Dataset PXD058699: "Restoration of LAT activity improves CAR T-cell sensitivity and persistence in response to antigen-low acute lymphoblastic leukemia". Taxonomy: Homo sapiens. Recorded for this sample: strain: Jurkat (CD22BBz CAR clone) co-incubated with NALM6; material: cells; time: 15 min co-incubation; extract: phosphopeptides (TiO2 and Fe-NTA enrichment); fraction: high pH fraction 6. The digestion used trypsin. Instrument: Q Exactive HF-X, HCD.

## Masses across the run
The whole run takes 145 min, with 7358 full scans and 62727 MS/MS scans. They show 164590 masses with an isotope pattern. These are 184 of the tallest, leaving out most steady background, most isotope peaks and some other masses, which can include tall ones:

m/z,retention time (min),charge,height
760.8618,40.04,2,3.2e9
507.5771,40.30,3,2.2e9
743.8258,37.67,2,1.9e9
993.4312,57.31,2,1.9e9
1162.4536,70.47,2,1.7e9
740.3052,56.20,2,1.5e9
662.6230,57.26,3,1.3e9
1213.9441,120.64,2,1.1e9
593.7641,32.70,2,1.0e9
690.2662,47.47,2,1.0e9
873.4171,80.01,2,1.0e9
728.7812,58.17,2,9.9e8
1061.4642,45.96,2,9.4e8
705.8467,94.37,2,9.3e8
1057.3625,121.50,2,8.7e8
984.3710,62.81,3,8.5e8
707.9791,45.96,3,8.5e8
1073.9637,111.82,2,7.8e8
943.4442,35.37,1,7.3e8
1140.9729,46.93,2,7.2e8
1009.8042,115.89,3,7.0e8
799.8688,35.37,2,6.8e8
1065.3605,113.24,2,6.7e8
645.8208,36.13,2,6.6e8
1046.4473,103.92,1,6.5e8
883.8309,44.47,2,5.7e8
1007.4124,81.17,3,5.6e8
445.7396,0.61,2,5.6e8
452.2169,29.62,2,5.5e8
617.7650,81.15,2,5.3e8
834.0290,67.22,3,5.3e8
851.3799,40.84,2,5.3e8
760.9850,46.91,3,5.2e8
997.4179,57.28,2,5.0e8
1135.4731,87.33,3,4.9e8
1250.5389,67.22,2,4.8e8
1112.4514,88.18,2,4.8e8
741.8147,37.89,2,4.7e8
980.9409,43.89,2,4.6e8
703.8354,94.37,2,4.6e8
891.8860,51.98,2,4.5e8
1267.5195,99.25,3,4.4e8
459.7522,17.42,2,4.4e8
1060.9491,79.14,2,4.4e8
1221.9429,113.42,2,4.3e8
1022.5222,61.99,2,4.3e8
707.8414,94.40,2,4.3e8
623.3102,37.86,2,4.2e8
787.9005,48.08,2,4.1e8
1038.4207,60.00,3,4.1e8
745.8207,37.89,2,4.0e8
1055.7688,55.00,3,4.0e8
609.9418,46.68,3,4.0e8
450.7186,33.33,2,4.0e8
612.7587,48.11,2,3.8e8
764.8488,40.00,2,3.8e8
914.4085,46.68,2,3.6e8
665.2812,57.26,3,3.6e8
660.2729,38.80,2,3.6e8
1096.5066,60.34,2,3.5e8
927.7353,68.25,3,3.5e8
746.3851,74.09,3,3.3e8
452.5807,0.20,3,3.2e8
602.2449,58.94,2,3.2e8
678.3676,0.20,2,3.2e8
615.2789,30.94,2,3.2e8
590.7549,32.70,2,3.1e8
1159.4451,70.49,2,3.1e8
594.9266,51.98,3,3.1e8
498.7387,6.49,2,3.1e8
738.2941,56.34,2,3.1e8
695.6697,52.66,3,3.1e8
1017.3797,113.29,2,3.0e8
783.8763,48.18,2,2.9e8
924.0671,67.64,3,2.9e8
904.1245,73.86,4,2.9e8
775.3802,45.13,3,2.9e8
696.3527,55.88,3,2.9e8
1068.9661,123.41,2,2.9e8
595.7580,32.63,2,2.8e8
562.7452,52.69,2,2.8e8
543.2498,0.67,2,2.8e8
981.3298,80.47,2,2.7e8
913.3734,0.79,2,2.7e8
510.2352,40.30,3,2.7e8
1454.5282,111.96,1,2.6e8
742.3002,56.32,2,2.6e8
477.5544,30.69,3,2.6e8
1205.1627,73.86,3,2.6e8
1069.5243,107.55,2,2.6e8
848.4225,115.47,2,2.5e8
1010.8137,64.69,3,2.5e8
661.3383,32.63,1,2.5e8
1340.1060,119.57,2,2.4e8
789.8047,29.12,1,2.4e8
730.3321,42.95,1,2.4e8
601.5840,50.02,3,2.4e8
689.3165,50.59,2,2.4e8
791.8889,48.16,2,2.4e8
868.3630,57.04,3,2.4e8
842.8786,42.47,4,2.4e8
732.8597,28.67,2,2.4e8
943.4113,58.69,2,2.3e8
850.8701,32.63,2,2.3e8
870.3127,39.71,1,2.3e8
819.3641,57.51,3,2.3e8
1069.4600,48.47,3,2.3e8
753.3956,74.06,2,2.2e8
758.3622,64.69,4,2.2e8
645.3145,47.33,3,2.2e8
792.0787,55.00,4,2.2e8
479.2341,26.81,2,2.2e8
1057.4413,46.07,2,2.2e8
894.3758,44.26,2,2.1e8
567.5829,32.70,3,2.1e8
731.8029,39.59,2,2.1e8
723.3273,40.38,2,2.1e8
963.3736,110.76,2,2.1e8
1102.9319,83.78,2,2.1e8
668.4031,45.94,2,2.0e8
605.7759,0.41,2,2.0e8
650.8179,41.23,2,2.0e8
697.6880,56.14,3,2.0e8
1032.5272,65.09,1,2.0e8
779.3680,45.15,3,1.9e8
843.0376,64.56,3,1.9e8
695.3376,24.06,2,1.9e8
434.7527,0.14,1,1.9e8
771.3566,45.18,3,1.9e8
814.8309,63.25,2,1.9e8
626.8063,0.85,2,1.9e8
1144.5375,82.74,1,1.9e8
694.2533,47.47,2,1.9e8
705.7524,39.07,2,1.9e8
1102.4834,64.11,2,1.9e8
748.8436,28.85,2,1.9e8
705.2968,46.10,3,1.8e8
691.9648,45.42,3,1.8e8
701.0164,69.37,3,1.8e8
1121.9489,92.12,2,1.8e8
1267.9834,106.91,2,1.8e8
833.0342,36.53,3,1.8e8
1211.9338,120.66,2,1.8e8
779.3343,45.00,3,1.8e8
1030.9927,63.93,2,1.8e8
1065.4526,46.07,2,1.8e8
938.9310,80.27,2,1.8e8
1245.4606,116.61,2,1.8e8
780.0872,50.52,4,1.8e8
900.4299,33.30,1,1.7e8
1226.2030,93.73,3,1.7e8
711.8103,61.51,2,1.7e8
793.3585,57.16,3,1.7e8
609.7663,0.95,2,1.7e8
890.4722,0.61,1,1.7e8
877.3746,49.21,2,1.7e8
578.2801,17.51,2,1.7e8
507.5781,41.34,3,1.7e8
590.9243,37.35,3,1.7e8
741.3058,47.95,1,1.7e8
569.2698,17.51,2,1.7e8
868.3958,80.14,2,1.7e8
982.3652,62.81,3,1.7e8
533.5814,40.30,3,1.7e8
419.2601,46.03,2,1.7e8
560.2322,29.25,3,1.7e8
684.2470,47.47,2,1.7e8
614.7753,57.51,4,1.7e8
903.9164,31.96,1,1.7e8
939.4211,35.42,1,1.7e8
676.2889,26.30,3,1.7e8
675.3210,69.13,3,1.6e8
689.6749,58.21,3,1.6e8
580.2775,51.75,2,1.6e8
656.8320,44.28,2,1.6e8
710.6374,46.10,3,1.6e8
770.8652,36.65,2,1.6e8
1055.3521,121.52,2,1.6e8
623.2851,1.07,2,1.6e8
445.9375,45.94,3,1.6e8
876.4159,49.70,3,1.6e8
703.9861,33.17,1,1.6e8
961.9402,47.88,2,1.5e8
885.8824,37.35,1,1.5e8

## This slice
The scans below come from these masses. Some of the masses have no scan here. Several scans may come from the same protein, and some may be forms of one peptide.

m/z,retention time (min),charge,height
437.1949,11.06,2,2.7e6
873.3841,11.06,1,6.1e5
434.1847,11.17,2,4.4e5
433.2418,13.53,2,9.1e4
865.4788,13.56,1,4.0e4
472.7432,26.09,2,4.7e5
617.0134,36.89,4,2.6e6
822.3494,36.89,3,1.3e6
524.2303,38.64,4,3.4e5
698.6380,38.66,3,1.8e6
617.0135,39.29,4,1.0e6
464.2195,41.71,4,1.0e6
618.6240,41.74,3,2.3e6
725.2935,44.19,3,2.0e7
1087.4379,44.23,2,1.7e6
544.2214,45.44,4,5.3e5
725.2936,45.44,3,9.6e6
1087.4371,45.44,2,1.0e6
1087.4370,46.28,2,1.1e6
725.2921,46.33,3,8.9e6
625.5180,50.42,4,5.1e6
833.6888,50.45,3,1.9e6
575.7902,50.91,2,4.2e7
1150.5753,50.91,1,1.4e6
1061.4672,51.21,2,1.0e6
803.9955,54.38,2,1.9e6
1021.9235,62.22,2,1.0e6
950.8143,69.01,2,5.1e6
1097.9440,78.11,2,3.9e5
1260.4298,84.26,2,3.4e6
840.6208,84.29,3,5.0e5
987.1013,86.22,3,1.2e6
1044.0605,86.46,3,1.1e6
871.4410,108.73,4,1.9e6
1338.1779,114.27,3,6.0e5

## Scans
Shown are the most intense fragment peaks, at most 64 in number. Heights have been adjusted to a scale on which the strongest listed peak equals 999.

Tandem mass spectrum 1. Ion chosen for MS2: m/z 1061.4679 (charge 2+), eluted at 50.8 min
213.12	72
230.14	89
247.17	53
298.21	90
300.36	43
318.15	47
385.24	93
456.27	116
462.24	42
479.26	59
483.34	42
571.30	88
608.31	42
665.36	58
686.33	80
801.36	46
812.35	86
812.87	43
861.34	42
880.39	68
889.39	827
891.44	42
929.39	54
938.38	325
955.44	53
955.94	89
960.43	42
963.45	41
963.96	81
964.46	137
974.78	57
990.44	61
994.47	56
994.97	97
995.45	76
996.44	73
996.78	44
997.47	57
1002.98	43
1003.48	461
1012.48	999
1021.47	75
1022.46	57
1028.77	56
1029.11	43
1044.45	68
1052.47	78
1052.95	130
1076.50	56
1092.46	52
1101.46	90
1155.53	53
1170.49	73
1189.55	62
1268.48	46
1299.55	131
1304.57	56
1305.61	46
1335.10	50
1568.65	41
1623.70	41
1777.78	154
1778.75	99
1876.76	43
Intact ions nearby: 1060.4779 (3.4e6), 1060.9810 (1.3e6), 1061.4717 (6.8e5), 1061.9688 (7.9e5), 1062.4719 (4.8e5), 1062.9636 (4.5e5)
Shortlist: {"NK(+4)PGPNIES(ph)GNEDDDASFK(+4)": "near certain, 99%"}
From: Eukaryotic translation initiation factor 5B (EIF5B, O60841)
Fragment assignments: b2-NH3 at 230.14, b2 at 247.17, y2 at 298.21, y3 at 385.24, y4 at 456.27, int(PGPNI) at 479.26, y5 at 571.30, y6 at 686.33, y7 at 801.36, y15-H3PO4++ at 812.35, y15++ at 861.34, y17-H3PO4++ at 889.39, y17-H2O++ at 929.39, y17++ at 938.38, y18-H3PO4++ at 955.44, y18-H3PO4++ 13C at 955.94, parent-H3PO4++ at 1012.48, b9 at 1021.47, y9 at 1044.45, parent-H2O++ at 1052.47, parent-NH3++ at 1052.95, y10 at 1101.46, y11-H3PO4 at 1170.49, y11 at 1268.48, y15-H3PO4 at 1623.70, y17-H3PO4 at 1777.78

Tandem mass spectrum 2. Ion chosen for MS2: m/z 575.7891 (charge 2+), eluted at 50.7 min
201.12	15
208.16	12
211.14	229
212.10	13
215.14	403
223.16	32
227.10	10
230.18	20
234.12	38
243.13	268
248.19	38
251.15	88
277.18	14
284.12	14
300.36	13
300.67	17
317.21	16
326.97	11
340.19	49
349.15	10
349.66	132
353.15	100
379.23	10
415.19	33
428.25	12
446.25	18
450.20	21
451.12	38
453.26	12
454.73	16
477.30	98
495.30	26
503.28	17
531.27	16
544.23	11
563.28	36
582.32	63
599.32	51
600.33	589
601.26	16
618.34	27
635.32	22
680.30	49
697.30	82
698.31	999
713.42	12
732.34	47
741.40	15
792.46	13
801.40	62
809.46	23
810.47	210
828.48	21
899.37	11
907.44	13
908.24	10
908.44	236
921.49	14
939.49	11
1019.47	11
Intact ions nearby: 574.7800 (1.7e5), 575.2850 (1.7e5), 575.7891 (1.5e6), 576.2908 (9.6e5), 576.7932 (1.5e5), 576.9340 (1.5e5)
Shortlist: {"IEPIPGES(ph)PK(+4)": "near certain, 99%"}
From: Eukaryotic translation initiation factor 5B (EIF5B, O60841)
Fragment assignments: int(PI) at 211.14, a2 at 215.14, int(EP) at 227.10, y2-H2O at 230.18, b2 at 243.13, y2 at 248.19, int(PGE) at 284.12, y6-H3PO4++ at 300.67, y3-H3PO4 at 317.21, b3 at 340.19, y6++ at 349.66, y3 at 415.19, y4-H3PO4 at 446.25, int(PGES(ph)) at 451.12, y8++ at 454.73, y5-H3PO4 at 503.28, y4 at 544.23, y6-H3PO4 at 600.33, y5 at 601.26, y6-H2O at 680.30, y6 at 698.31, y7-H3PO4 at 713.42, y8-H3PO4 at 810.47, y8 at 908.44, y9-H2O at 1019.47

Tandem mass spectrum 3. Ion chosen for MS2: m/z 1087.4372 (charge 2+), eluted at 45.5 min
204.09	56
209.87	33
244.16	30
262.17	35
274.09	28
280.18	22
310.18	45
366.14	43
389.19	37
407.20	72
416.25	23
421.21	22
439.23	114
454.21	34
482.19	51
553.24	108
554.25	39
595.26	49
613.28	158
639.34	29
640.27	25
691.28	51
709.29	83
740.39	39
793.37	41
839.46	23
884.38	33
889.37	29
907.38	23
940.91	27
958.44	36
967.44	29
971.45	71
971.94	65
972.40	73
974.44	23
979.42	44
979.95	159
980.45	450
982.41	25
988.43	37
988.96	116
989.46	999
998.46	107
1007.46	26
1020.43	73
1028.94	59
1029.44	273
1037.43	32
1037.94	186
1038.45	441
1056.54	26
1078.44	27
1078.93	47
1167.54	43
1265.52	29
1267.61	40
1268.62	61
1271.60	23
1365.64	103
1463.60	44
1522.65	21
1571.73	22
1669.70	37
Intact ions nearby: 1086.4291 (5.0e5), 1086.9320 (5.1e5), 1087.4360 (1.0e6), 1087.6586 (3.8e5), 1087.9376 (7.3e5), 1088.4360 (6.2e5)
Shortlist: {"ER(+6)DHS(ph)PTPSVFNS(ph)DEER(+6)": "very likely, 85%", "ER(+6)DHS(ph)PTPS(ph)VFNSDEER(+6)": "long shot, 5%"}
From: Pre-mRNA 3'-end-processing factor FIP1 (FIP1L1, Q6UN15)
Fragment assignments, taking the likeliest candidate: y2 at 310.18, b3-H2O at 389.19, b3 at 407.20, y3-H2O at 421.21, y3 at 439.23, y4 at 554.25, b5-H3PO4 at 613.28, y7-H3PO4 at 884.38, parent-H3PO4++ at 1038.45, parent-H2O++ at 1078.44, parent-NH3++ at 1078.93, y10-H3PO4 at 1167.54, y10 at 1265.52, y12-H3PO4 at 1365.64, y12 at 1463.60, b13-H3PO4 at 1522.65, y14-H3PO4 at 1669.70

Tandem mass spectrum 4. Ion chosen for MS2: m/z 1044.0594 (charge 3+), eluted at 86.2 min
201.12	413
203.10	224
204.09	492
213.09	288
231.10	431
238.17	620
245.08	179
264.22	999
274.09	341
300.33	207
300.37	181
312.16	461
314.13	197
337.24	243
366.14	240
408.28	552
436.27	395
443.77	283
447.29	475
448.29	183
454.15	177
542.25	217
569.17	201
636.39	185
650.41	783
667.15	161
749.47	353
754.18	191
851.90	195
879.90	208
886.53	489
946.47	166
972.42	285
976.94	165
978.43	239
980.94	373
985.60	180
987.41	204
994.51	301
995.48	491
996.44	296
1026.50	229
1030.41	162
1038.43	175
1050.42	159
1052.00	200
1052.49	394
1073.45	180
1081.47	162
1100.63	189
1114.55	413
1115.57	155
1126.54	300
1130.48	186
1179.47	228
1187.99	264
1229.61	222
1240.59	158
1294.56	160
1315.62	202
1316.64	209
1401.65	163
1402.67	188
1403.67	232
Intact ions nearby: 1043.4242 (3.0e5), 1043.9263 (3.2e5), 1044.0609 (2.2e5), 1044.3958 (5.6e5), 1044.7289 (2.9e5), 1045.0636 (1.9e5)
Shortlist: {"VTETEDDS(ph)DSDS(ph)DDDEDDVHVTIGDIK(+4)": "toss-up, 60%", "VTETEDDS(ph)DS(ph)DSDDDEDDVHVTIGDIK(+4)": "long shot, 10%", "VTET(ph)EDDSDSDS(ph)DDDEDDVHVTIGDIK(+4)": "long shot, 10%"}
From: Pre-mRNA 3'-end-processing factor FIP1 (FIP1L1, Q6UN15)
Fragment assignments, taking the likeliest candidate: b2 at 201.12, y2 at 264.22, b3-H2O at 312.16, y4 at 436.27, y8++ at 443.77, b5-H2O at 542.25, y6 at 650.41, y7 at 749.47, y16-H3PO4++ at 879.90, y8 at 886.53, y18-H3PO4++ at 980.94, y9 at 985.60, y10 at 1100.63, y21-H3PO4++ at 1179.47

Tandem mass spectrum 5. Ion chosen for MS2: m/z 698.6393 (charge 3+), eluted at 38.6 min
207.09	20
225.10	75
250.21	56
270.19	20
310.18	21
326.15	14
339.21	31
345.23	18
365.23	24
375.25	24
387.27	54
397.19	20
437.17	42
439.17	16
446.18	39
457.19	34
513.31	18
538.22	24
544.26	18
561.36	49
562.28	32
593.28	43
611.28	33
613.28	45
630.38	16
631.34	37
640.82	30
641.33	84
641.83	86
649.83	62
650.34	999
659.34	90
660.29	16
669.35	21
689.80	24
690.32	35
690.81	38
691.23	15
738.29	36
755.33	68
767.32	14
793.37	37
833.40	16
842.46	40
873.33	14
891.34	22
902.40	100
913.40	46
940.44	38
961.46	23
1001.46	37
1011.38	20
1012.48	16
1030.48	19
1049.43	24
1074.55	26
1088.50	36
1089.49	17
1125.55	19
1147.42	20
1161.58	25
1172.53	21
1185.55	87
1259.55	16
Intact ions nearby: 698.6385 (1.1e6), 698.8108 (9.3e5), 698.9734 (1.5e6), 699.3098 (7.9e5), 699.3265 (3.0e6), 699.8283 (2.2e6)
Shortlist: {"ER(+6)DHS(ph)PTPSVFNSDEER(+6)": "very likely, 90%", "ER(+6)DHSPT(ph)PSVFNSDEER(+6)": "long shot, 5%"}
From: Pre-mRNA 3'-end-processing factor FIP1 (FIP1L1, Q6UN15)
Fragment assignments, taking the likeliest candidate: y2 at 310.18, b7-H2O++ at 446.18, b9-H2O++ at 538.22, b4 at 544.26, y10++ at 593.28, b5-H3PO4 at 613.28, y6-NH3 at 738.29, y6 at 755.33, y13-NH3++ at 767.32, b7-H2O at 891.34, y7 at 902.40, y8 at 1001.46, y9 at 1088.50, y10 at 1185.55

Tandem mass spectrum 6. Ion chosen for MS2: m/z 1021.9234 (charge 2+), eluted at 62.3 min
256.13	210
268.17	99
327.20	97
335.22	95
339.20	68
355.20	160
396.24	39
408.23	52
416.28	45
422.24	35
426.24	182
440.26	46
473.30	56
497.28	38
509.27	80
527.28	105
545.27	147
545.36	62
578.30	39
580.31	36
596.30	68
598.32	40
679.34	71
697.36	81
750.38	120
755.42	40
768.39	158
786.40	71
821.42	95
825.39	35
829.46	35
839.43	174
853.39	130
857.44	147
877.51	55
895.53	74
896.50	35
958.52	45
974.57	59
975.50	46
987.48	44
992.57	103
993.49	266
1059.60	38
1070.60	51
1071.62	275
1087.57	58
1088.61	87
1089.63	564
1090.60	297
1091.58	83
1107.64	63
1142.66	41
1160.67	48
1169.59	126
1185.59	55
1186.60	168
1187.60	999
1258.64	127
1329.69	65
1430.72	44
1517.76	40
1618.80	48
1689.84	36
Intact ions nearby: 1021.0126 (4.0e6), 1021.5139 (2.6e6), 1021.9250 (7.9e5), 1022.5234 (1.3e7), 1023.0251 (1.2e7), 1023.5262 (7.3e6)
Shortlist: unknown

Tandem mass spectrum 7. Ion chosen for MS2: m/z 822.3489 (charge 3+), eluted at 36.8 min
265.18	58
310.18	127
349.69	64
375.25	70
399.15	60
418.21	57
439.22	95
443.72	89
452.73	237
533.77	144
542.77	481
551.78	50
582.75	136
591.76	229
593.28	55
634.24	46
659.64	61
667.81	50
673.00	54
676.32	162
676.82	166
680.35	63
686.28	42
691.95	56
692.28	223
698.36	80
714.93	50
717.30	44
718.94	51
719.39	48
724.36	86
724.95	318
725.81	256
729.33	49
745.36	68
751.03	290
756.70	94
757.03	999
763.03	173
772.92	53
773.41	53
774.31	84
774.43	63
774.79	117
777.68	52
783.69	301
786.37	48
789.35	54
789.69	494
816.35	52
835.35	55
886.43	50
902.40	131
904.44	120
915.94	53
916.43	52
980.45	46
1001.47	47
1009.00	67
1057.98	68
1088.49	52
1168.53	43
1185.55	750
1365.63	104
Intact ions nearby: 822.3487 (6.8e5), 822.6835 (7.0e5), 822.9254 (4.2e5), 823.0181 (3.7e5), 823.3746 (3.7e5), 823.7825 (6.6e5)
Compared with scan 3, this peptide measures about 291.17 Da heavier. The peaks in common include scan 3's y2 and y3. Shifted by that mass: that scan's b3 to 698.36 (b5 here).
Shortlist: {"ER(+6)ER(+6)DHS(ph)PT(ph)PSVFNSDEER(+6)": "near certain, 99%"}
From: Pre-mRNA 3'-end-processing factor FIP1 (FIP1L1, Q6UN15)
Fragment assignments: y2 at 310.18, b5++ at 349.69, b6++ at 418.21, y3 at 439.22, b7-H3PO4++ at 452.73, b9-H3PO4++ at 591.76, y10++ at 593.28, b5-H2O at 680.35, b5 at 698.36, parent-H3PO4+++ at 789.69, parent-H2O+++ at 816.35, y14-H3PO4++ at 835.35, y7 at 902.40, b7-H3PO4 at 904.44, y8 at 1001.47, y9 at 1088.49, y10-NH3 at 1168.53, y10 at 1185.55, y12-H3PO4 at 1365.63

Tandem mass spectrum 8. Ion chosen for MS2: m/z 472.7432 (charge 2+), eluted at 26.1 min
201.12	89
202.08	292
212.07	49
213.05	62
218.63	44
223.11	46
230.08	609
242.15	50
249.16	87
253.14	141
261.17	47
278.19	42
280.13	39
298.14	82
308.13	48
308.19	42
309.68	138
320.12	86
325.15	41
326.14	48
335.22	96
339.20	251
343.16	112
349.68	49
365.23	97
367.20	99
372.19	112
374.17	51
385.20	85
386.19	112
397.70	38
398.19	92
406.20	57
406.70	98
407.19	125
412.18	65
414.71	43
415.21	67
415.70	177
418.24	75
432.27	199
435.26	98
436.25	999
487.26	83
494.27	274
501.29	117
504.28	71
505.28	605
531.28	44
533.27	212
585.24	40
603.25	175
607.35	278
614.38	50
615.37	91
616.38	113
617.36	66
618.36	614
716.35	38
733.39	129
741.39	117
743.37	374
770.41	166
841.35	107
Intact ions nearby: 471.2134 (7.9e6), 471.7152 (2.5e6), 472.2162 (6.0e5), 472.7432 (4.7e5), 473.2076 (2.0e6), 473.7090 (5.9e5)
Shortlist: {"SSYLESPR(+6)": "very likely, 90%"}
From: YLP motif-containing protein 1 (YLPM1, P49750)
Fragment assignments: y2-NH3 at 261.17, y2 at 278.19, b3-H2O at 320.12, y3 at 365.23, y4 at 494.27, y5 at 607.35, y6 at 770.41

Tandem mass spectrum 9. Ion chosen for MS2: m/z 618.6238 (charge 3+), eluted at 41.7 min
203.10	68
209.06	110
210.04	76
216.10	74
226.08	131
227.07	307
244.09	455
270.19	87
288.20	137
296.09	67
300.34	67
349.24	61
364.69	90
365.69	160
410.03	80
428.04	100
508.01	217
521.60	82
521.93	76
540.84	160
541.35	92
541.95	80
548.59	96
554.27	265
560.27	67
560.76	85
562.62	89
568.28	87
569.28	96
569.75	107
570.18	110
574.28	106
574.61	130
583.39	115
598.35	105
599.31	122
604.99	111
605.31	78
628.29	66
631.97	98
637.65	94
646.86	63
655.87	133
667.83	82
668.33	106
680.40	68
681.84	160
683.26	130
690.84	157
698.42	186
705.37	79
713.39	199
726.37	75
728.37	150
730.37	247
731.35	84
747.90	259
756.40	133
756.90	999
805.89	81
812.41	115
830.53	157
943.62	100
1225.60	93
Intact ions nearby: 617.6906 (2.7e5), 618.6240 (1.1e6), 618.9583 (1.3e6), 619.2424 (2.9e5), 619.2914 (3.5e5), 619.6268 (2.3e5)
Shortlist: {"DQSDDDHLK(+4)DLS(ph)LHK(+4)": "near certain, 99%"}
From: Phospholipid-transporting ATPase ABCA1 (ABCA1, O95477)
Fragment assignments: a2 at 216.10, b2-H2O at 226.08, b2-NH3 at 227.07, b2 at 244.09, y2-H2O at 270.19, y2 at 288.20, y9-H3PO4++ at 540.84, y4 at 568.28, y5-H3PO4 at 583.39, y10-H3PO4++ at 598.35, y11-H3PO4++ at 655.87, y6-H3PO4 at 698.42, y12-H3PO4++ at 713.39, y13-H3PO4++ at 756.90, y13++ at 805.89, y7-H3PO4 at 830.53, y8-H3PO4 at 943.62

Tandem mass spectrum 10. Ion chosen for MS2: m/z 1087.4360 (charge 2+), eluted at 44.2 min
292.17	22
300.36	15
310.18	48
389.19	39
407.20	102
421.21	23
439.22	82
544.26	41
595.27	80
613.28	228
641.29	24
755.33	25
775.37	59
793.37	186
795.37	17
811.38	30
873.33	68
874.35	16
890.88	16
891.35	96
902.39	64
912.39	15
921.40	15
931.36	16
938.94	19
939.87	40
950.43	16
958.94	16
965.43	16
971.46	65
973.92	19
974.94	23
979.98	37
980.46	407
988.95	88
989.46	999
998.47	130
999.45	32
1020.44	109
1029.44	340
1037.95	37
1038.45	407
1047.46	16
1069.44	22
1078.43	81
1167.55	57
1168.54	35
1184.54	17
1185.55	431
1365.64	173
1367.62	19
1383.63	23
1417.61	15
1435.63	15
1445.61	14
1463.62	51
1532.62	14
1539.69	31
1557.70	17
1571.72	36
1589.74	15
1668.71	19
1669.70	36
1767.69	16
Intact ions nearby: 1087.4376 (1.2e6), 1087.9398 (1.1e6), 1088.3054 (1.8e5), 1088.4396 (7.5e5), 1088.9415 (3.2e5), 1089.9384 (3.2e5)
The same precursor as scan 3. A modification may sit on another residue here, which would move the fragments between the two sites. Shared peaks include scan 3's b3, y2, y3 and y12.
Shortlist: {"ER(+6)DHS(ph)PT(ph)PSVFNSDEER(+6)": "very likely, 95%"}
From: Pre-mRNA 3'-end-processing factor FIP1 (FIP1L1, Q6UN15)
Fragment assignments: b2 at 292.17, y2 at 310.18, b3-H2O at 389.19, b3 at 407.20, y3-H2O at 421.21, y3 at 439.22, b4 at 544.26, b5-H3PO4 at 613.28, y5 at 641.29, y6 at 755.33, b7-H3PO4 at 891.35, y7 at 902.39, y16-H3PO4++ at 973.92, parent-H3PO4++ at 1038.45, parent-H2O++ at 1078.43, y10-H2O at 1167.55, y10 at 1185.55, y12-H3PO4 at 1365.64, y12-H2O at 1445.61, y12 at 1463.62, y14-H3PO4 at 1669.70, y14 at 1767.69

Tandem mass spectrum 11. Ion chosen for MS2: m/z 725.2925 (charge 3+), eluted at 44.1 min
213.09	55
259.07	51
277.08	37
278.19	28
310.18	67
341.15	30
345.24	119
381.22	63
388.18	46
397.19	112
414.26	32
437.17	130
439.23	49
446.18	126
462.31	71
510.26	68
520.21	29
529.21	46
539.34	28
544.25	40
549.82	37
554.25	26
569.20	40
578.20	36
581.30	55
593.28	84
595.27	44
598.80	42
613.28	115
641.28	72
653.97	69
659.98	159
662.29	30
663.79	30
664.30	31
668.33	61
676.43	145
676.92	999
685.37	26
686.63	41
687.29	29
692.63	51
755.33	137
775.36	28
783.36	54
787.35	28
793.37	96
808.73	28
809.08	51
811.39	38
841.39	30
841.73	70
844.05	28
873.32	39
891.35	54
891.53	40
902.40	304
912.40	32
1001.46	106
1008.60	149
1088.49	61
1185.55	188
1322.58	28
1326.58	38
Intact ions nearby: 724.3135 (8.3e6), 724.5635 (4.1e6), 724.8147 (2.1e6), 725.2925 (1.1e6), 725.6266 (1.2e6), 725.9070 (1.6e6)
The same neutral mass as scan 10, in a different charge state and at about the same time. The peaks in common include that scan's b4, y2, y3, y5, y6, y7 and y10.
Shortlist: {"ER(+6)DHS(ph)PT(ph)PSVFNSDEER(+6)": "near certain, 99%"}
From: Pre-mRNA 3'-end-processing factor FIP1 (FIP1L1, Q6UN15)
Fragment assignments: y2 at 310.18, y3 at 439.23, b7-H3PO4++ at 446.18, b4 at 544.25, y4 at 554.25, b9-H2O++ at 578.20, y10++ at 593.28, b5-H3PO4 at 613.28, y5 at 641.28, parent-H3PO4+++ at 692.63, y6 at 755.33, b7-H3PO4 at 891.35, y7 at 902.40, y8 at 1001.46, y9 at 1088.49, y10 at 1185.55

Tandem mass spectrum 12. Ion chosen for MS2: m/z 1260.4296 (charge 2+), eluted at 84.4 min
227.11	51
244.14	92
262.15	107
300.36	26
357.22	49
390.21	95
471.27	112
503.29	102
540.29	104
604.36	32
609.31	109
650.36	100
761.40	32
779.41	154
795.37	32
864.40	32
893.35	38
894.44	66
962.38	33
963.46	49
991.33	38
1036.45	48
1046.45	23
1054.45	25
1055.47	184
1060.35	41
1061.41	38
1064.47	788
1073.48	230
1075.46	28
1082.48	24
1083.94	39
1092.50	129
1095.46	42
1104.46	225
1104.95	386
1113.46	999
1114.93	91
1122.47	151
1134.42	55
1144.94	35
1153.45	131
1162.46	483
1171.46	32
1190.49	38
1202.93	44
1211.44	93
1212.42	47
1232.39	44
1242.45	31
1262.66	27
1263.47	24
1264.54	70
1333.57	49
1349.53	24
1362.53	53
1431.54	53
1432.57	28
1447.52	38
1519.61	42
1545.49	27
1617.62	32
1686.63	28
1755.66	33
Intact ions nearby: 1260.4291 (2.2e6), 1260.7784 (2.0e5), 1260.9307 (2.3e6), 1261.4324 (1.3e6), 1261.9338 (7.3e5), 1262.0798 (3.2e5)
Shortlist: {"SRINS(ph)S(ph)GES(ph)GDES(ph)DEFLQSR": "near certain, 99%"}
From: Eukaryotic translation initiation factor 5B (EIF5B, O60841)
Fragment assignments: b2-NH3 at 227.11, b2 at 244.14, y2 at 262.15, b3 at 357.22, y3 at 390.21, b4 at 471.27, y4 at 503.29, b5-H3PO4 at 540.29, y5 at 650.36, y6-H2O at 761.40, y6 at 779.41, b8-H3PO4 at 893.35, y7 at 894.44, y8-H3PO4 at 963.46, b8 at 991.33, b9-H3PO4 at 1060.35, y9-H3PO4 at 1092.50, parent-H3PO4++ at 1211.44, b11-H3PO4 at 1232.39, y11-H3PO4 at 1264.54, y11 at 1362.53, y12-H3PO4 at 1431.54, y14-H3PO4 at 1617.62

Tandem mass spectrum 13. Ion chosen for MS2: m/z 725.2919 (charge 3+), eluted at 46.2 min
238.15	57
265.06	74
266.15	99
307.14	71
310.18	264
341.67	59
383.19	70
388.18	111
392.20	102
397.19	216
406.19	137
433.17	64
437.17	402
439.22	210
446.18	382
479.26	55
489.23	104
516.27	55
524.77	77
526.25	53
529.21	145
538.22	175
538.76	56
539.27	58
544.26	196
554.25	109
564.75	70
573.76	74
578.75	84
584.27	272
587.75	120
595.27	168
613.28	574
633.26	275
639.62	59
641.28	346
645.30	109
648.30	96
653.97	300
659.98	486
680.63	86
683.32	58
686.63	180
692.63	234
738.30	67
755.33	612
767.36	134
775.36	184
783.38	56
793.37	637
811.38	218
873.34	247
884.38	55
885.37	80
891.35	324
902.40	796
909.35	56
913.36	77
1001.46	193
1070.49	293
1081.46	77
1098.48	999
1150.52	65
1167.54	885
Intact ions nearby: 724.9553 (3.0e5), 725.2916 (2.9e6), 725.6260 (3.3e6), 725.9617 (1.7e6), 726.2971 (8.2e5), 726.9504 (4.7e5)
The same precursor as scan 11, but 2 min later. A modification may sit on another residue here, which would move the fragments between the two sites. Recurring here: scan 11's b4, y2, y3, y4, y5, y6, y7 and y8.
Shortlist: {"ER(+6)DHS(ph)PTPS(ph)VFNSDEER(+6)": "near certain, 99%"}
From: Pre-mRNA 3'-end-processing factor FIP1 (FIP1L1, Q6UN15)
Fragment assignments: int(S(ph)P) at 265.06, b5-H3PO4++ at 307.14, y2 at 310.18, b7-H3PO4++ at 406.19, y3 at 439.22, b7-H2O++ at 446.18, b4-H2O at 526.25, b9-H3PO4++ at 538.22, b4 at 544.26, y4 at 554.25, y10-H3PO4++ at 584.27, b10-H3PO4++ at 587.75, b5-H3PO4 at 613.28, y10++ at 633.26, y5 at 641.28, y12-H3PO4++ at 683.32, parent-H3PO4+++ at 692.63, y6-NH3 at 738.30, y6 at 755.33, b7-H3PO4 at 811.38, y7-H2O at 884.38, y7-NH3 at 885.37, b7-H2O at 891.35, y7 at 902.40, b7 at 909.35, y8 at 1001.46, y9-H3PO4 at 1070.49, y10-H3PO4 at 1167.54

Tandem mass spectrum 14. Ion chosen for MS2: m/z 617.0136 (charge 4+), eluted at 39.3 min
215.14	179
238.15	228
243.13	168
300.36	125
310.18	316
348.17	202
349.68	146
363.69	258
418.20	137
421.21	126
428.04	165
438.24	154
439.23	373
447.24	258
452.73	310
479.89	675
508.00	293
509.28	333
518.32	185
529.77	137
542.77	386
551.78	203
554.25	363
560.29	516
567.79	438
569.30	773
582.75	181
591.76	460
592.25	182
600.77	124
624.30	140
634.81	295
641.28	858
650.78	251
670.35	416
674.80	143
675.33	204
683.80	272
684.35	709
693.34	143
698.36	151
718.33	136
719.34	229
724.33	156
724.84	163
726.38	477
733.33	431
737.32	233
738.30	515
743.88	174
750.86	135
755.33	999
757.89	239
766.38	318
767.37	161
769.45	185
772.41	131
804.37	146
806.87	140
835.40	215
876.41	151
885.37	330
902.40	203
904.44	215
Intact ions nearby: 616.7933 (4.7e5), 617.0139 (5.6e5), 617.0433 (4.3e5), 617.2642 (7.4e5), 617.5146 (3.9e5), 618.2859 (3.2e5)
The same neutral mass as scan 7, at another charge, but 2 min later. Recurring here: that scan's b5, b5++, y2, y3 and y7.
Shortlist: {"ER(+6)ER(+6)DHS(ph)PT(ph)PSVFNSDEER(+6)": "toss-up, 50%", "ER(+6)ER(+6)DHS(ph)PTPS(ph)VFNSDEER(+6)": "toss-up, 45%"}
From: Pre-mRNA 3'-end-processing factor FIP1 (FIP1L1, Q6UN15)
Fragment assignments, taking the likeliest candidate: y2 at 310.18, b5++ at 349.68, b3 at 421.21, y3 at 439.23, b7-H3PO4++ at 452.73, y4 at 554.25, b9-H3PO4++ at 591.76, y5 at 641.28, b11-H3PO4++ at 683.80, b5 at 698.36, b12-H3PO4++ at 733.33, y6-H2O at 737.32, y6-NH3 at 738.30, y6 at 755.33, b13-H3PO4++ at 806.87, y7-NH3 at 885.37, y7 at 902.40, b7-H3PO4 at 904.44

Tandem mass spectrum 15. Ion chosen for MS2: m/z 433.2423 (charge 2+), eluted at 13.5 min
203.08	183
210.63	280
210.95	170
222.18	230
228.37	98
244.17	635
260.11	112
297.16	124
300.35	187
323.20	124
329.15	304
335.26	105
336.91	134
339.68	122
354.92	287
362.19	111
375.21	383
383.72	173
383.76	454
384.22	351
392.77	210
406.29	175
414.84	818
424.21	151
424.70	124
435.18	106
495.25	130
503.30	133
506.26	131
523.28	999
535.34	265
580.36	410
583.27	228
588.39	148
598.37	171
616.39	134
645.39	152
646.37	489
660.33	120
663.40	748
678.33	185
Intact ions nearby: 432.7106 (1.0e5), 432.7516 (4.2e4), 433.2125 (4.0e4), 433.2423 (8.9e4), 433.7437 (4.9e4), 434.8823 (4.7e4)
Shortlist: {"AMQEALAK(+4)": "near certain, 99%"}
From: Eukaryotic translation initiation factor 5B (EIF5B, O60841)
Fragment assignments: b2 at 203.08, y2 at 222.18, y6-H2O++ at 323.20, int(QEA) at 329.15, y3 at 335.26, y4 at 406.29, y5 at 535.34, y6-H2O at 645.39, y6-NH3 at 646.37, y6 at 663.40

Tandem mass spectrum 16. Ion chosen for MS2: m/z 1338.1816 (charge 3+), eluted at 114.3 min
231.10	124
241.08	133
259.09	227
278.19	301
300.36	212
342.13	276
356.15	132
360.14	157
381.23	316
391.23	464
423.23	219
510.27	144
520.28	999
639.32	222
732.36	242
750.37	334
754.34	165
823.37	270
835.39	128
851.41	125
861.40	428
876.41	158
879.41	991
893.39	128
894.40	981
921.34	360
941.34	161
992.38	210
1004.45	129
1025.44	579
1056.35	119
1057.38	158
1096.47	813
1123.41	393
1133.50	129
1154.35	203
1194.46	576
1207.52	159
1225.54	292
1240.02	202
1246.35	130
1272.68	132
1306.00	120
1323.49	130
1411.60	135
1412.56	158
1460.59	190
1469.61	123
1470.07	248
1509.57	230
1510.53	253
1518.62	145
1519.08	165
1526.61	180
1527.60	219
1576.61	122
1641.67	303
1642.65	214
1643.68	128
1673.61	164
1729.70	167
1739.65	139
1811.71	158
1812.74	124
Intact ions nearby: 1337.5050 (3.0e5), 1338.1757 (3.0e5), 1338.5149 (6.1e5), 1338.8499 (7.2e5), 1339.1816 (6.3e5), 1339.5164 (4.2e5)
Shortlist: {"EETPPPVEPEEEEDT(ph)EDAGLDDWEAMAS(ph)DEETEK(+4)": "near certain, 99%"}
From: Eukaryotic translation initiation factor 5B (EIF5B, O60841)
Fragment assignments: a2 at 231.10, b2-H2O at 241.08, b2 at 259.09, b3-H2O at 342.13, int(EPE) at 356.15, b3 at 360.14, y3 at 381.23, int(PPPV) at 391.23, int(PPVE) at 423.23, y4 at 510.27, int(PPPVE) at 520.28, y5 at 639.32, b7-H2O at 732.36, b7 at 750.37, y6 at 754.34, y7-H3PO4 at 823.37, a8 at 851.41, b8-H2O at 861.40, b8 at 879.41, y8-H3PO4 at 894.40, y7 at 921.34, y8 at 992.38, y9-H3PO4 at 1025.44, y10-H3PO4 at 1096.47, y9 at 1123.41, y10 at 1194.46, y11-H3PO4 at 1225.54, y11 at 1323.49, y12-H3PO4 at 1411.60, y12 at 1509.57, y25-NH3++ at 1510.53, y14-H3PO4 at 1641.67, y30-H3PO4++ at 1729.70, y14 at 1739.65

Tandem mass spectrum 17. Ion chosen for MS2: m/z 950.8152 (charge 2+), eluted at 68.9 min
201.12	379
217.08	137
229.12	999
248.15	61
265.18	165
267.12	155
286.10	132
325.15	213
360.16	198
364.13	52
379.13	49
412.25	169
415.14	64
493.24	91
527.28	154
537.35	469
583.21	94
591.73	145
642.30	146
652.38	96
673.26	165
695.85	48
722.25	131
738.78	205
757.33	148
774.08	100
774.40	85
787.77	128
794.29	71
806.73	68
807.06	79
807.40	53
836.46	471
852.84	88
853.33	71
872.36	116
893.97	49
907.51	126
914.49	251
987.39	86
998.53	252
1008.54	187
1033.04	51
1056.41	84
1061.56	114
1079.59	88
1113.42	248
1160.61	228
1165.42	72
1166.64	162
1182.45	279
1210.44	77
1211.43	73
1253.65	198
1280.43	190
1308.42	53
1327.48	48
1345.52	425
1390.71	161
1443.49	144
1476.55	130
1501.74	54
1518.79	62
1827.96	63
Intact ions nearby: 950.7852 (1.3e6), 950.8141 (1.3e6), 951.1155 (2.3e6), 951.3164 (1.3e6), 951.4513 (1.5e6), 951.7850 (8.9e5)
Shortlist: {"VEMYS(ph)GS(ph)DDDDDFNK(+4)": "near certain, 98%"}
From: Eukaryotic translation initiation factor 5B (EIF5B, O60841)
Fragment assignments: a2 at 201.12, b2 at 229.12, y2-NH3 at 248.15, y2 at 265.18, b3 at 360.16, y3 at 412.25, y4 at 527.28, y5 at 642.30, y12-H3PO4++ at 722.25, y6 at 757.33, y13-H3PO4++ at 787.77, y7 at 872.36, y8 at 987.39, y9-H3PO4 at 1056.41, y10-H3PO4 at 1113.42, y11-H3PO4 at 1280.43, y12-H3PO4 at 1443.49

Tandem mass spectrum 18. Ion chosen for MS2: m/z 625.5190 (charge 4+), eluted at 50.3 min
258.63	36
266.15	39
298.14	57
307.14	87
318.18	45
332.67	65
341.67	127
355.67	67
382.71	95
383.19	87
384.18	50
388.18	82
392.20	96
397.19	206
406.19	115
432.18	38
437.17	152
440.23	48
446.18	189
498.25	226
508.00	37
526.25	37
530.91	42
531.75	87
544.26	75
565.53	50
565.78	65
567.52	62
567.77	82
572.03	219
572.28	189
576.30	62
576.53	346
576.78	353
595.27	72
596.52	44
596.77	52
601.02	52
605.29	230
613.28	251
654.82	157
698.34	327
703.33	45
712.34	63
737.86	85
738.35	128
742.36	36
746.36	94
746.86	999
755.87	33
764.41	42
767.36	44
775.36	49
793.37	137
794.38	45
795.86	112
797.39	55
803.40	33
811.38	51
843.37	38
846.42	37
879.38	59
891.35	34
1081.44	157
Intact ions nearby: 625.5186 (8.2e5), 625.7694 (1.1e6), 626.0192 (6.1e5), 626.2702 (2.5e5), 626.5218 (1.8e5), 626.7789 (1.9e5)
Against scan 13, this peptide measures about 325.19 Da heavier. Shared peaks include that scan's b4. Moved by the same mass, divided by the ion's charge: that scan's y3 to 764.41 (y5 here), y10++ to 795.86 (y12++ here).
Shortlist: {"ER(+6)DHS(ph)PTPSVFNS(ph)DEER(+6)YR(+6)": "very likely, 90%"}
From: Pre-mRNA 3'-end-processing factor FIP1 (FIP1L1, Q6UN15)
Fragment assignments: b5-H3PO4++ at 307.14, y4++ at 318.18, b6-H3PO4++ at 355.67, y5++ at 382.71, b7-H3PO4++ at 406.19, y6++ at 440.23, b7-H2O++ at 446.18, b9-H3PO4++ at 498.25, b4-H2O at 526.25, y12+++ at 530.91, y8-H3PO4++ at 531.75, b4 at 544.26, parent-H3PO4++++ at 601.02, y9-H3PO4++ at 605.29, b5-H3PO4 at 613.28, y10-H3PO4++ at 654.82, y11-H3PO4++ at 698.34, y12-H3PO4++ at 746.86, y5 at 764.41, y12++ at 795.86, y13-H3PO4++ at 797.39, b7-H3PO4 at 811.38, b7-H2O at 891.35

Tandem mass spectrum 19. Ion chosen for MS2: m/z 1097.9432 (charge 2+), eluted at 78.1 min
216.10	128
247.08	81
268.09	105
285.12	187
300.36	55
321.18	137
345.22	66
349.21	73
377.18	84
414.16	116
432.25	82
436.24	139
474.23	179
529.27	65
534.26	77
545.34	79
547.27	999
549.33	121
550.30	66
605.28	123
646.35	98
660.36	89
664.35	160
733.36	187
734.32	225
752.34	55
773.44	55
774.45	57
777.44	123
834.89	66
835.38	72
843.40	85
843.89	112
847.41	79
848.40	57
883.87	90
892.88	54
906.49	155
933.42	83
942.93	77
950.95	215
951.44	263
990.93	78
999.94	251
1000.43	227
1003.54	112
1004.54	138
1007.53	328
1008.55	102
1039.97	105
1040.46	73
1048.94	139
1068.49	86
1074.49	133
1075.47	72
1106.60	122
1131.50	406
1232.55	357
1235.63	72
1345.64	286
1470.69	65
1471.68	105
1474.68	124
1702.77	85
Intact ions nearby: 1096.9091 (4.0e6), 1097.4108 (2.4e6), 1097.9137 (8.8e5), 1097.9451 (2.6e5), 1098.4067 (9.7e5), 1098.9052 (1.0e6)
Shortlist: {"MDIETNDTFS(ph)DEAVPESSK": "long shot, 35%", "MDIETNDT(ph)FSDEAVPESSK": "long shot, 20%", "MDIET(ph)NDTFSDEAVPESSK": "long shot, 10%"}
From: Nibrin (NBN, O60934), if the peptide is right
Fragment assignments, taking the likeliest candidate: b2 at 247.08, y3 at 321.18, y5-H2O at 529.27, y5 at 547.27, y6 at 646.35, parent-H3PO4++ at 1048.94

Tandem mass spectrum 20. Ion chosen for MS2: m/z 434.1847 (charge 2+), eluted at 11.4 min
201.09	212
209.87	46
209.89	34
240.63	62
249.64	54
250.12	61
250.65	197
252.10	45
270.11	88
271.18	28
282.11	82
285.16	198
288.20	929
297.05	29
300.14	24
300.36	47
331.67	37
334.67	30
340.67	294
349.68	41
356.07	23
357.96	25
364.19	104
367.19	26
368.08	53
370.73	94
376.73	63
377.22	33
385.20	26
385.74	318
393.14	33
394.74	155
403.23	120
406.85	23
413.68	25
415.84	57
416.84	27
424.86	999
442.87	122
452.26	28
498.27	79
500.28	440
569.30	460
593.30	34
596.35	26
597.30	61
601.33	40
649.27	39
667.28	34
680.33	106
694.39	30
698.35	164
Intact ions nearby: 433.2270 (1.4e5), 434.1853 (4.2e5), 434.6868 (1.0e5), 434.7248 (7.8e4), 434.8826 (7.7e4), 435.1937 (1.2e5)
Shortlist: {"AES(ph)PDLR": "near certain, 99%"}
From: Pre-mRNA 3'-end-processing factor FIP1 (FIP1L1, Q6UN15)
Fragment assignments: b2 at 201.09, y4++ at 250.65, b3-H3PO4 at 270.11, y2-NH3 at 271.18, y5-H3PO4++ at 285.16, y2 at 288.20, int(ES(ph)) at 297.05, y6-H3PO4++ at 349.68, b3 at 368.08, parent-H3PO4++ at 385.20, y3 at 403.23, y4 at 500.28, y5-H3PO4 at 569.30, y5-H2O at 649.27, y5 at 667.28, y6-H3PO4 at 698.35

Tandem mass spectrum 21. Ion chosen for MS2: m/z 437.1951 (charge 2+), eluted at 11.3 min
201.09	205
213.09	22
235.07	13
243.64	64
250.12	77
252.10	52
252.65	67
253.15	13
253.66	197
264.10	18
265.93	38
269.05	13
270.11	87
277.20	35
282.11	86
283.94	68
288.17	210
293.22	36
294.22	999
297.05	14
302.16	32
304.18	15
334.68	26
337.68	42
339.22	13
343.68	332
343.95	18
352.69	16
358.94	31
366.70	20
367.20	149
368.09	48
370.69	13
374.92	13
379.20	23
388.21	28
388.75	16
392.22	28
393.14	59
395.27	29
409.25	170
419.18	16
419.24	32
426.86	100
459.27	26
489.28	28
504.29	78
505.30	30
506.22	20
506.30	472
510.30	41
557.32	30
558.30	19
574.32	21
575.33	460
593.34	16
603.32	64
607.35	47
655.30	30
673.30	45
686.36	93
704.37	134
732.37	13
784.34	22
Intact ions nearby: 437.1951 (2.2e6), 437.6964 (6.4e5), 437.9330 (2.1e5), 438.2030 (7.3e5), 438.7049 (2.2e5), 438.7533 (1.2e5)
Relative to scan 20, this peptide measures about 6.02 Da heavier. The peaks in common include that scan's b2 and b3. Moved by the same mass, divided by the ion's charge: scan 20's y2 to 294.22, y3 to 409.25, y4 to 506.30, y4++ to 253.66, y5 to 673.30.
Shortlist: {"AES(ph)PDLR(+6)": "near certain, 99%"}
From: Pre-mRNA 3'-end-processing factor FIP1 (FIP1L1, Q6UN15)
Fragment assignments: b2 at 201.09, int(PD) at 213.09, y4++ at 253.66, int(ES(ph)-CO) at 269.05, b3-H3PO4 at 270.11, y2-NH3 at 277.20, y5-H3PO4++ at 288.17, y2 at 294.22, int(ES(ph)) at 297.05, y6-H3PO4++ at 352.69, b3 at 368.09, parent-H3PO4++ at 388.21, y3-NH3 at 392.22, y3 at 409.25, y4-NH3 at 489.28, y4 at 506.30, y5-H3PO4 at 575.33, y5-H2O at 655.30, y5 at 673.30, y6-H3PO4 at 704.37, y6-H2O at 784.34

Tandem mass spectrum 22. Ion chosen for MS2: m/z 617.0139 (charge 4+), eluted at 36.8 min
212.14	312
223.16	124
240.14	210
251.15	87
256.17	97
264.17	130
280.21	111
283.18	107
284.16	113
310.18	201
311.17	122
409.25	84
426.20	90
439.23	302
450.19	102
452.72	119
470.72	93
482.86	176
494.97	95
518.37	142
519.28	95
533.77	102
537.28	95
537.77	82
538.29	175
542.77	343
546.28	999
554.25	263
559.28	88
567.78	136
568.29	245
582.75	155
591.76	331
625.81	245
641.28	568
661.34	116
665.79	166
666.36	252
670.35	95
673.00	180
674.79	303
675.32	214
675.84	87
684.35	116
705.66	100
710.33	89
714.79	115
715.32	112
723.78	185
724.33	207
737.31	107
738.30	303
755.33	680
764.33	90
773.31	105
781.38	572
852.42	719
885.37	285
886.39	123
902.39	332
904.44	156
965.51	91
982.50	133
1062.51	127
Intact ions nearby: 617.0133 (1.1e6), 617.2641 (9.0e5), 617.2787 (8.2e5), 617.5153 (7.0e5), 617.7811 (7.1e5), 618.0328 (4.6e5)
The same neutral mass as scan 7, at another charge and at about the same time. Shared peaks include scan 7's y2, y3 and y7.
Shortlist: {"ER(+6)ER(+6)DHS(ph)PT(ph)PSVFNSDEER(+6)": "likely, 80%", "ER(+6)ER(+6)DHS(ph)PTPS(ph)VFNSDEER(+6)": "long shot, 5%"}
From: Pre-mRNA 3'-end-processing factor FIP1 (FIP1L1, Q6UN15)
Fragment assignments, taking the likeliest candidate: int(PSV) at 284.16, y2 at 310.18, y3 at 439.23, b7-H3PO4++ at 452.72, y4 at 554.25, b9-H3PO4++ at 591.76, y5 at 641.28, b11-H2O++ at 723.78, y6-H2O at 737.31, y6-NH3 at 738.30, y6 at 755.33, y7-NH3 at 885.37, y7 at 902.39, b7-H3PO4 at 904.44

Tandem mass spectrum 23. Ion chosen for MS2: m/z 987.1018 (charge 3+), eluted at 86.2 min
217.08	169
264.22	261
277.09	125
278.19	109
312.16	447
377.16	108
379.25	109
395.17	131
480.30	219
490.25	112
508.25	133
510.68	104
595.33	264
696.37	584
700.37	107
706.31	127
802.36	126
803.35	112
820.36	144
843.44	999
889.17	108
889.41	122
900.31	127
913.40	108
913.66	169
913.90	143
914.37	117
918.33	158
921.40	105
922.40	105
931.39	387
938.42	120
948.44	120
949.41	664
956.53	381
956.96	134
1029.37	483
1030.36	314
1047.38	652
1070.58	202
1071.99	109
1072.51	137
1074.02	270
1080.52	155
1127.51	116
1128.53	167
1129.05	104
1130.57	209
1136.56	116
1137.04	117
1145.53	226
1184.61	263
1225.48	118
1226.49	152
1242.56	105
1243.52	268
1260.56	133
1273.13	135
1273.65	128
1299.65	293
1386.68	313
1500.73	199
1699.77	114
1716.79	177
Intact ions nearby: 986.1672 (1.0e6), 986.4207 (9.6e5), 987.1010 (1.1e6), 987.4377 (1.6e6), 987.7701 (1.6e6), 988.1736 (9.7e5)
Shortlist: {"EQHLS(ph)ENEPVDTNSDNNLFTDTDLK(+4)": "near certain, 99%"}
From: Nibrin (NBN, O60934)
Fragment assignments: int(DT) at 217.08, y2 at 264.22, int(PVD) at 312.16, b3-H2O at 377.16, y3 at 379.25, b3 at 395.17, y4 at 480.30, b4-H2O at 490.25, b4 at 508.25, y5 at 595.33, y6 at 696.37, b6-H3PO4 at 706.31, b7-H3PO4 at 820.36, y7 at 843.44, b7 at 918.33, y17-NH3++ at 948.44, b8-H3PO4 at 949.41, y8 at 956.53, y17++ at 956.96, b8-H2O at 1029.37, b8-NH3 at 1030.36, b8 at 1047.38, y9 at 1070.58, b10-H3PO4 at 1145.53, y10 at 1184.61, b10-H2O at 1225.48, b10-NH3 at 1226.49, b10 at 1243.52, b11-H3PO4 at 1260.56, y11 at 1299.65, y12 at 1386.68, y13 at 1500.73, y15-NH3 at 1699.77, y15 at 1716.79

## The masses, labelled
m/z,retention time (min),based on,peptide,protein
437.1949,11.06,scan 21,AES(ph)PDLR(+6),FIP1L1
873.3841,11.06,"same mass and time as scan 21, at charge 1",AES(ph)PDLR(+6),FIP1L1
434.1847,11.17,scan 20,AES(ph)PDLR,FIP1L1
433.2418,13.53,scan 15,AMQEALAK(+4),EIF5B
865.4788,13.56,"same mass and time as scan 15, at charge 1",AMQEALAK(+4),EIF5B
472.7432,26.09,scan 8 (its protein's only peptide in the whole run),SSYLESPR(+6),YLPM1 (rests on one peptide)
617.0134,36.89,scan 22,ER(+6)ER(+6)DHS(ph)PT(ph)PSVFNSDEER(+6) (site uncertain),FIP1L1
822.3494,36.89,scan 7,ER(+6)ER(+6)DHS(ph)PT(ph)PSVFNSDEER(+6),FIP1L1
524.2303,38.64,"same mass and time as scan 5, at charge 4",ER(+6)DHS(ph)PTPSVFNSDEER(+6) (site uncertain),FIP1L1
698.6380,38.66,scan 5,ER(+6)DHS(ph)PTPSVFNSDEER(+6) (site uncertain),FIP1L1
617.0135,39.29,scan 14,ER(+6)ER(+6)DHS(ph)PT(ph)PSVFNSDEER(+6) (site uncertain),FIP1L1
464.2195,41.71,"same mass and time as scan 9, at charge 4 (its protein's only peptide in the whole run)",DQSDDDHLK(+4)DLS(ph)LHK(+4),ABCA1 (rests on one peptide)
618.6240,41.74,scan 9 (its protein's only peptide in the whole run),DQSDDDHLK(+4)DLS(ph)LHK(+4),ABCA1 (rests on one peptide)
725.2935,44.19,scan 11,ER(+6)DHS(ph)PT(ph)PSVFNSDEER(+6),FIP1L1
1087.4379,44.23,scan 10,ER(+6)DHS(ph)PT(ph)PSVFNSDEER(+6),FIP1L1
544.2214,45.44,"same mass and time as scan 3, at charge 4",ER(+6)DHS(ph)PTPSVFNS(ph)DEER(+6) (site uncertain),FIP1L1
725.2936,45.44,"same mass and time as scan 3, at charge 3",ER(+6)DHS(ph)PTPSVFNS(ph)DEER(+6) (site uncertain),FIP1L1
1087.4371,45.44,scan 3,ER(+6)DHS(ph)PTPSVFNS(ph)DEER(+6) (site uncertain),FIP1L1
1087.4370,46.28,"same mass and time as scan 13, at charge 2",ER(+6)DHS(ph)PTPS(ph)VFNSDEER(+6),FIP1L1
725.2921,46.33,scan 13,ER(+6)DHS(ph)PTPS(ph)VFNSDEER(+6),FIP1L1
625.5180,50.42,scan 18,ER(+6)DHS(ph)PTPSVFNS(ph)DEER(+6)YR(+6),FIP1L1
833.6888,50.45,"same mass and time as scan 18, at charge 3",ER(+6)DHS(ph)PTPSVFNS(ph)DEER(+6)YR(+6),FIP1L1
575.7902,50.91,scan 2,IEPIPGES(ph)PK(+4),EIF5B
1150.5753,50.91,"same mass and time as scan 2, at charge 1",IEPIPGES(ph)PK(+4),EIF5B
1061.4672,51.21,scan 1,NK(+4)PGPNIES(ph)GNEDDDASFK(+4),EIF5B
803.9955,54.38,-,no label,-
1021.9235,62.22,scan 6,no label,-
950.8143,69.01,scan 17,VEMYS(ph)GS(ph)DDDDDFNK(+4),EIF5B
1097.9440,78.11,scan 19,MDIETNDTFS(ph)DEAVPESSK (only a guess),"NBN, if the peptide is right"
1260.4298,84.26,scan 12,SRINS(ph)S(ph)GES(ph)GDES(ph)DEFLQSR,EIF5B
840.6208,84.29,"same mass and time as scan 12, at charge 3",SRINS(ph)S(ph)GES(ph)GDES(ph)DEFLQSR,EIF5B
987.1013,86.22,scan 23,EQHLS(ph)ENEPVDTNSDNNLFTDTDLK(+4),NBN
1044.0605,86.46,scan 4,VTETEDDS(ph)DSDS(ph)DDDEDDVHVTIGDIK(+4) (site uncertain),FIP1L1
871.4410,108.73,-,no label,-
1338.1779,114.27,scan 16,EETPPPVEPEEEEDT(ph)EDAGLDDWEAMAS(ph)DEETEK(+4),EIF5B

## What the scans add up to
- Scans 1, 2, 12, 15, 16 and 17: 6 peptides of Eukaryotic translation initiation factor 5B (EIF5B, O60841). These scans cover residues 131-145, 178-197, 206-224, 343-350, 484-517 and 1161-1170 of its 1220 residues.
- Scans 3, 4, 5, 7, 10, 11, 13, 14, 18, 20, 21 and 22: 5 peptides of Pre-mRNA 3'-end-processing factor FIP1 (FIP1L1, Q6UN15). These scans cover residues 78-104, 302-308 and 486-506 of its 594 residues.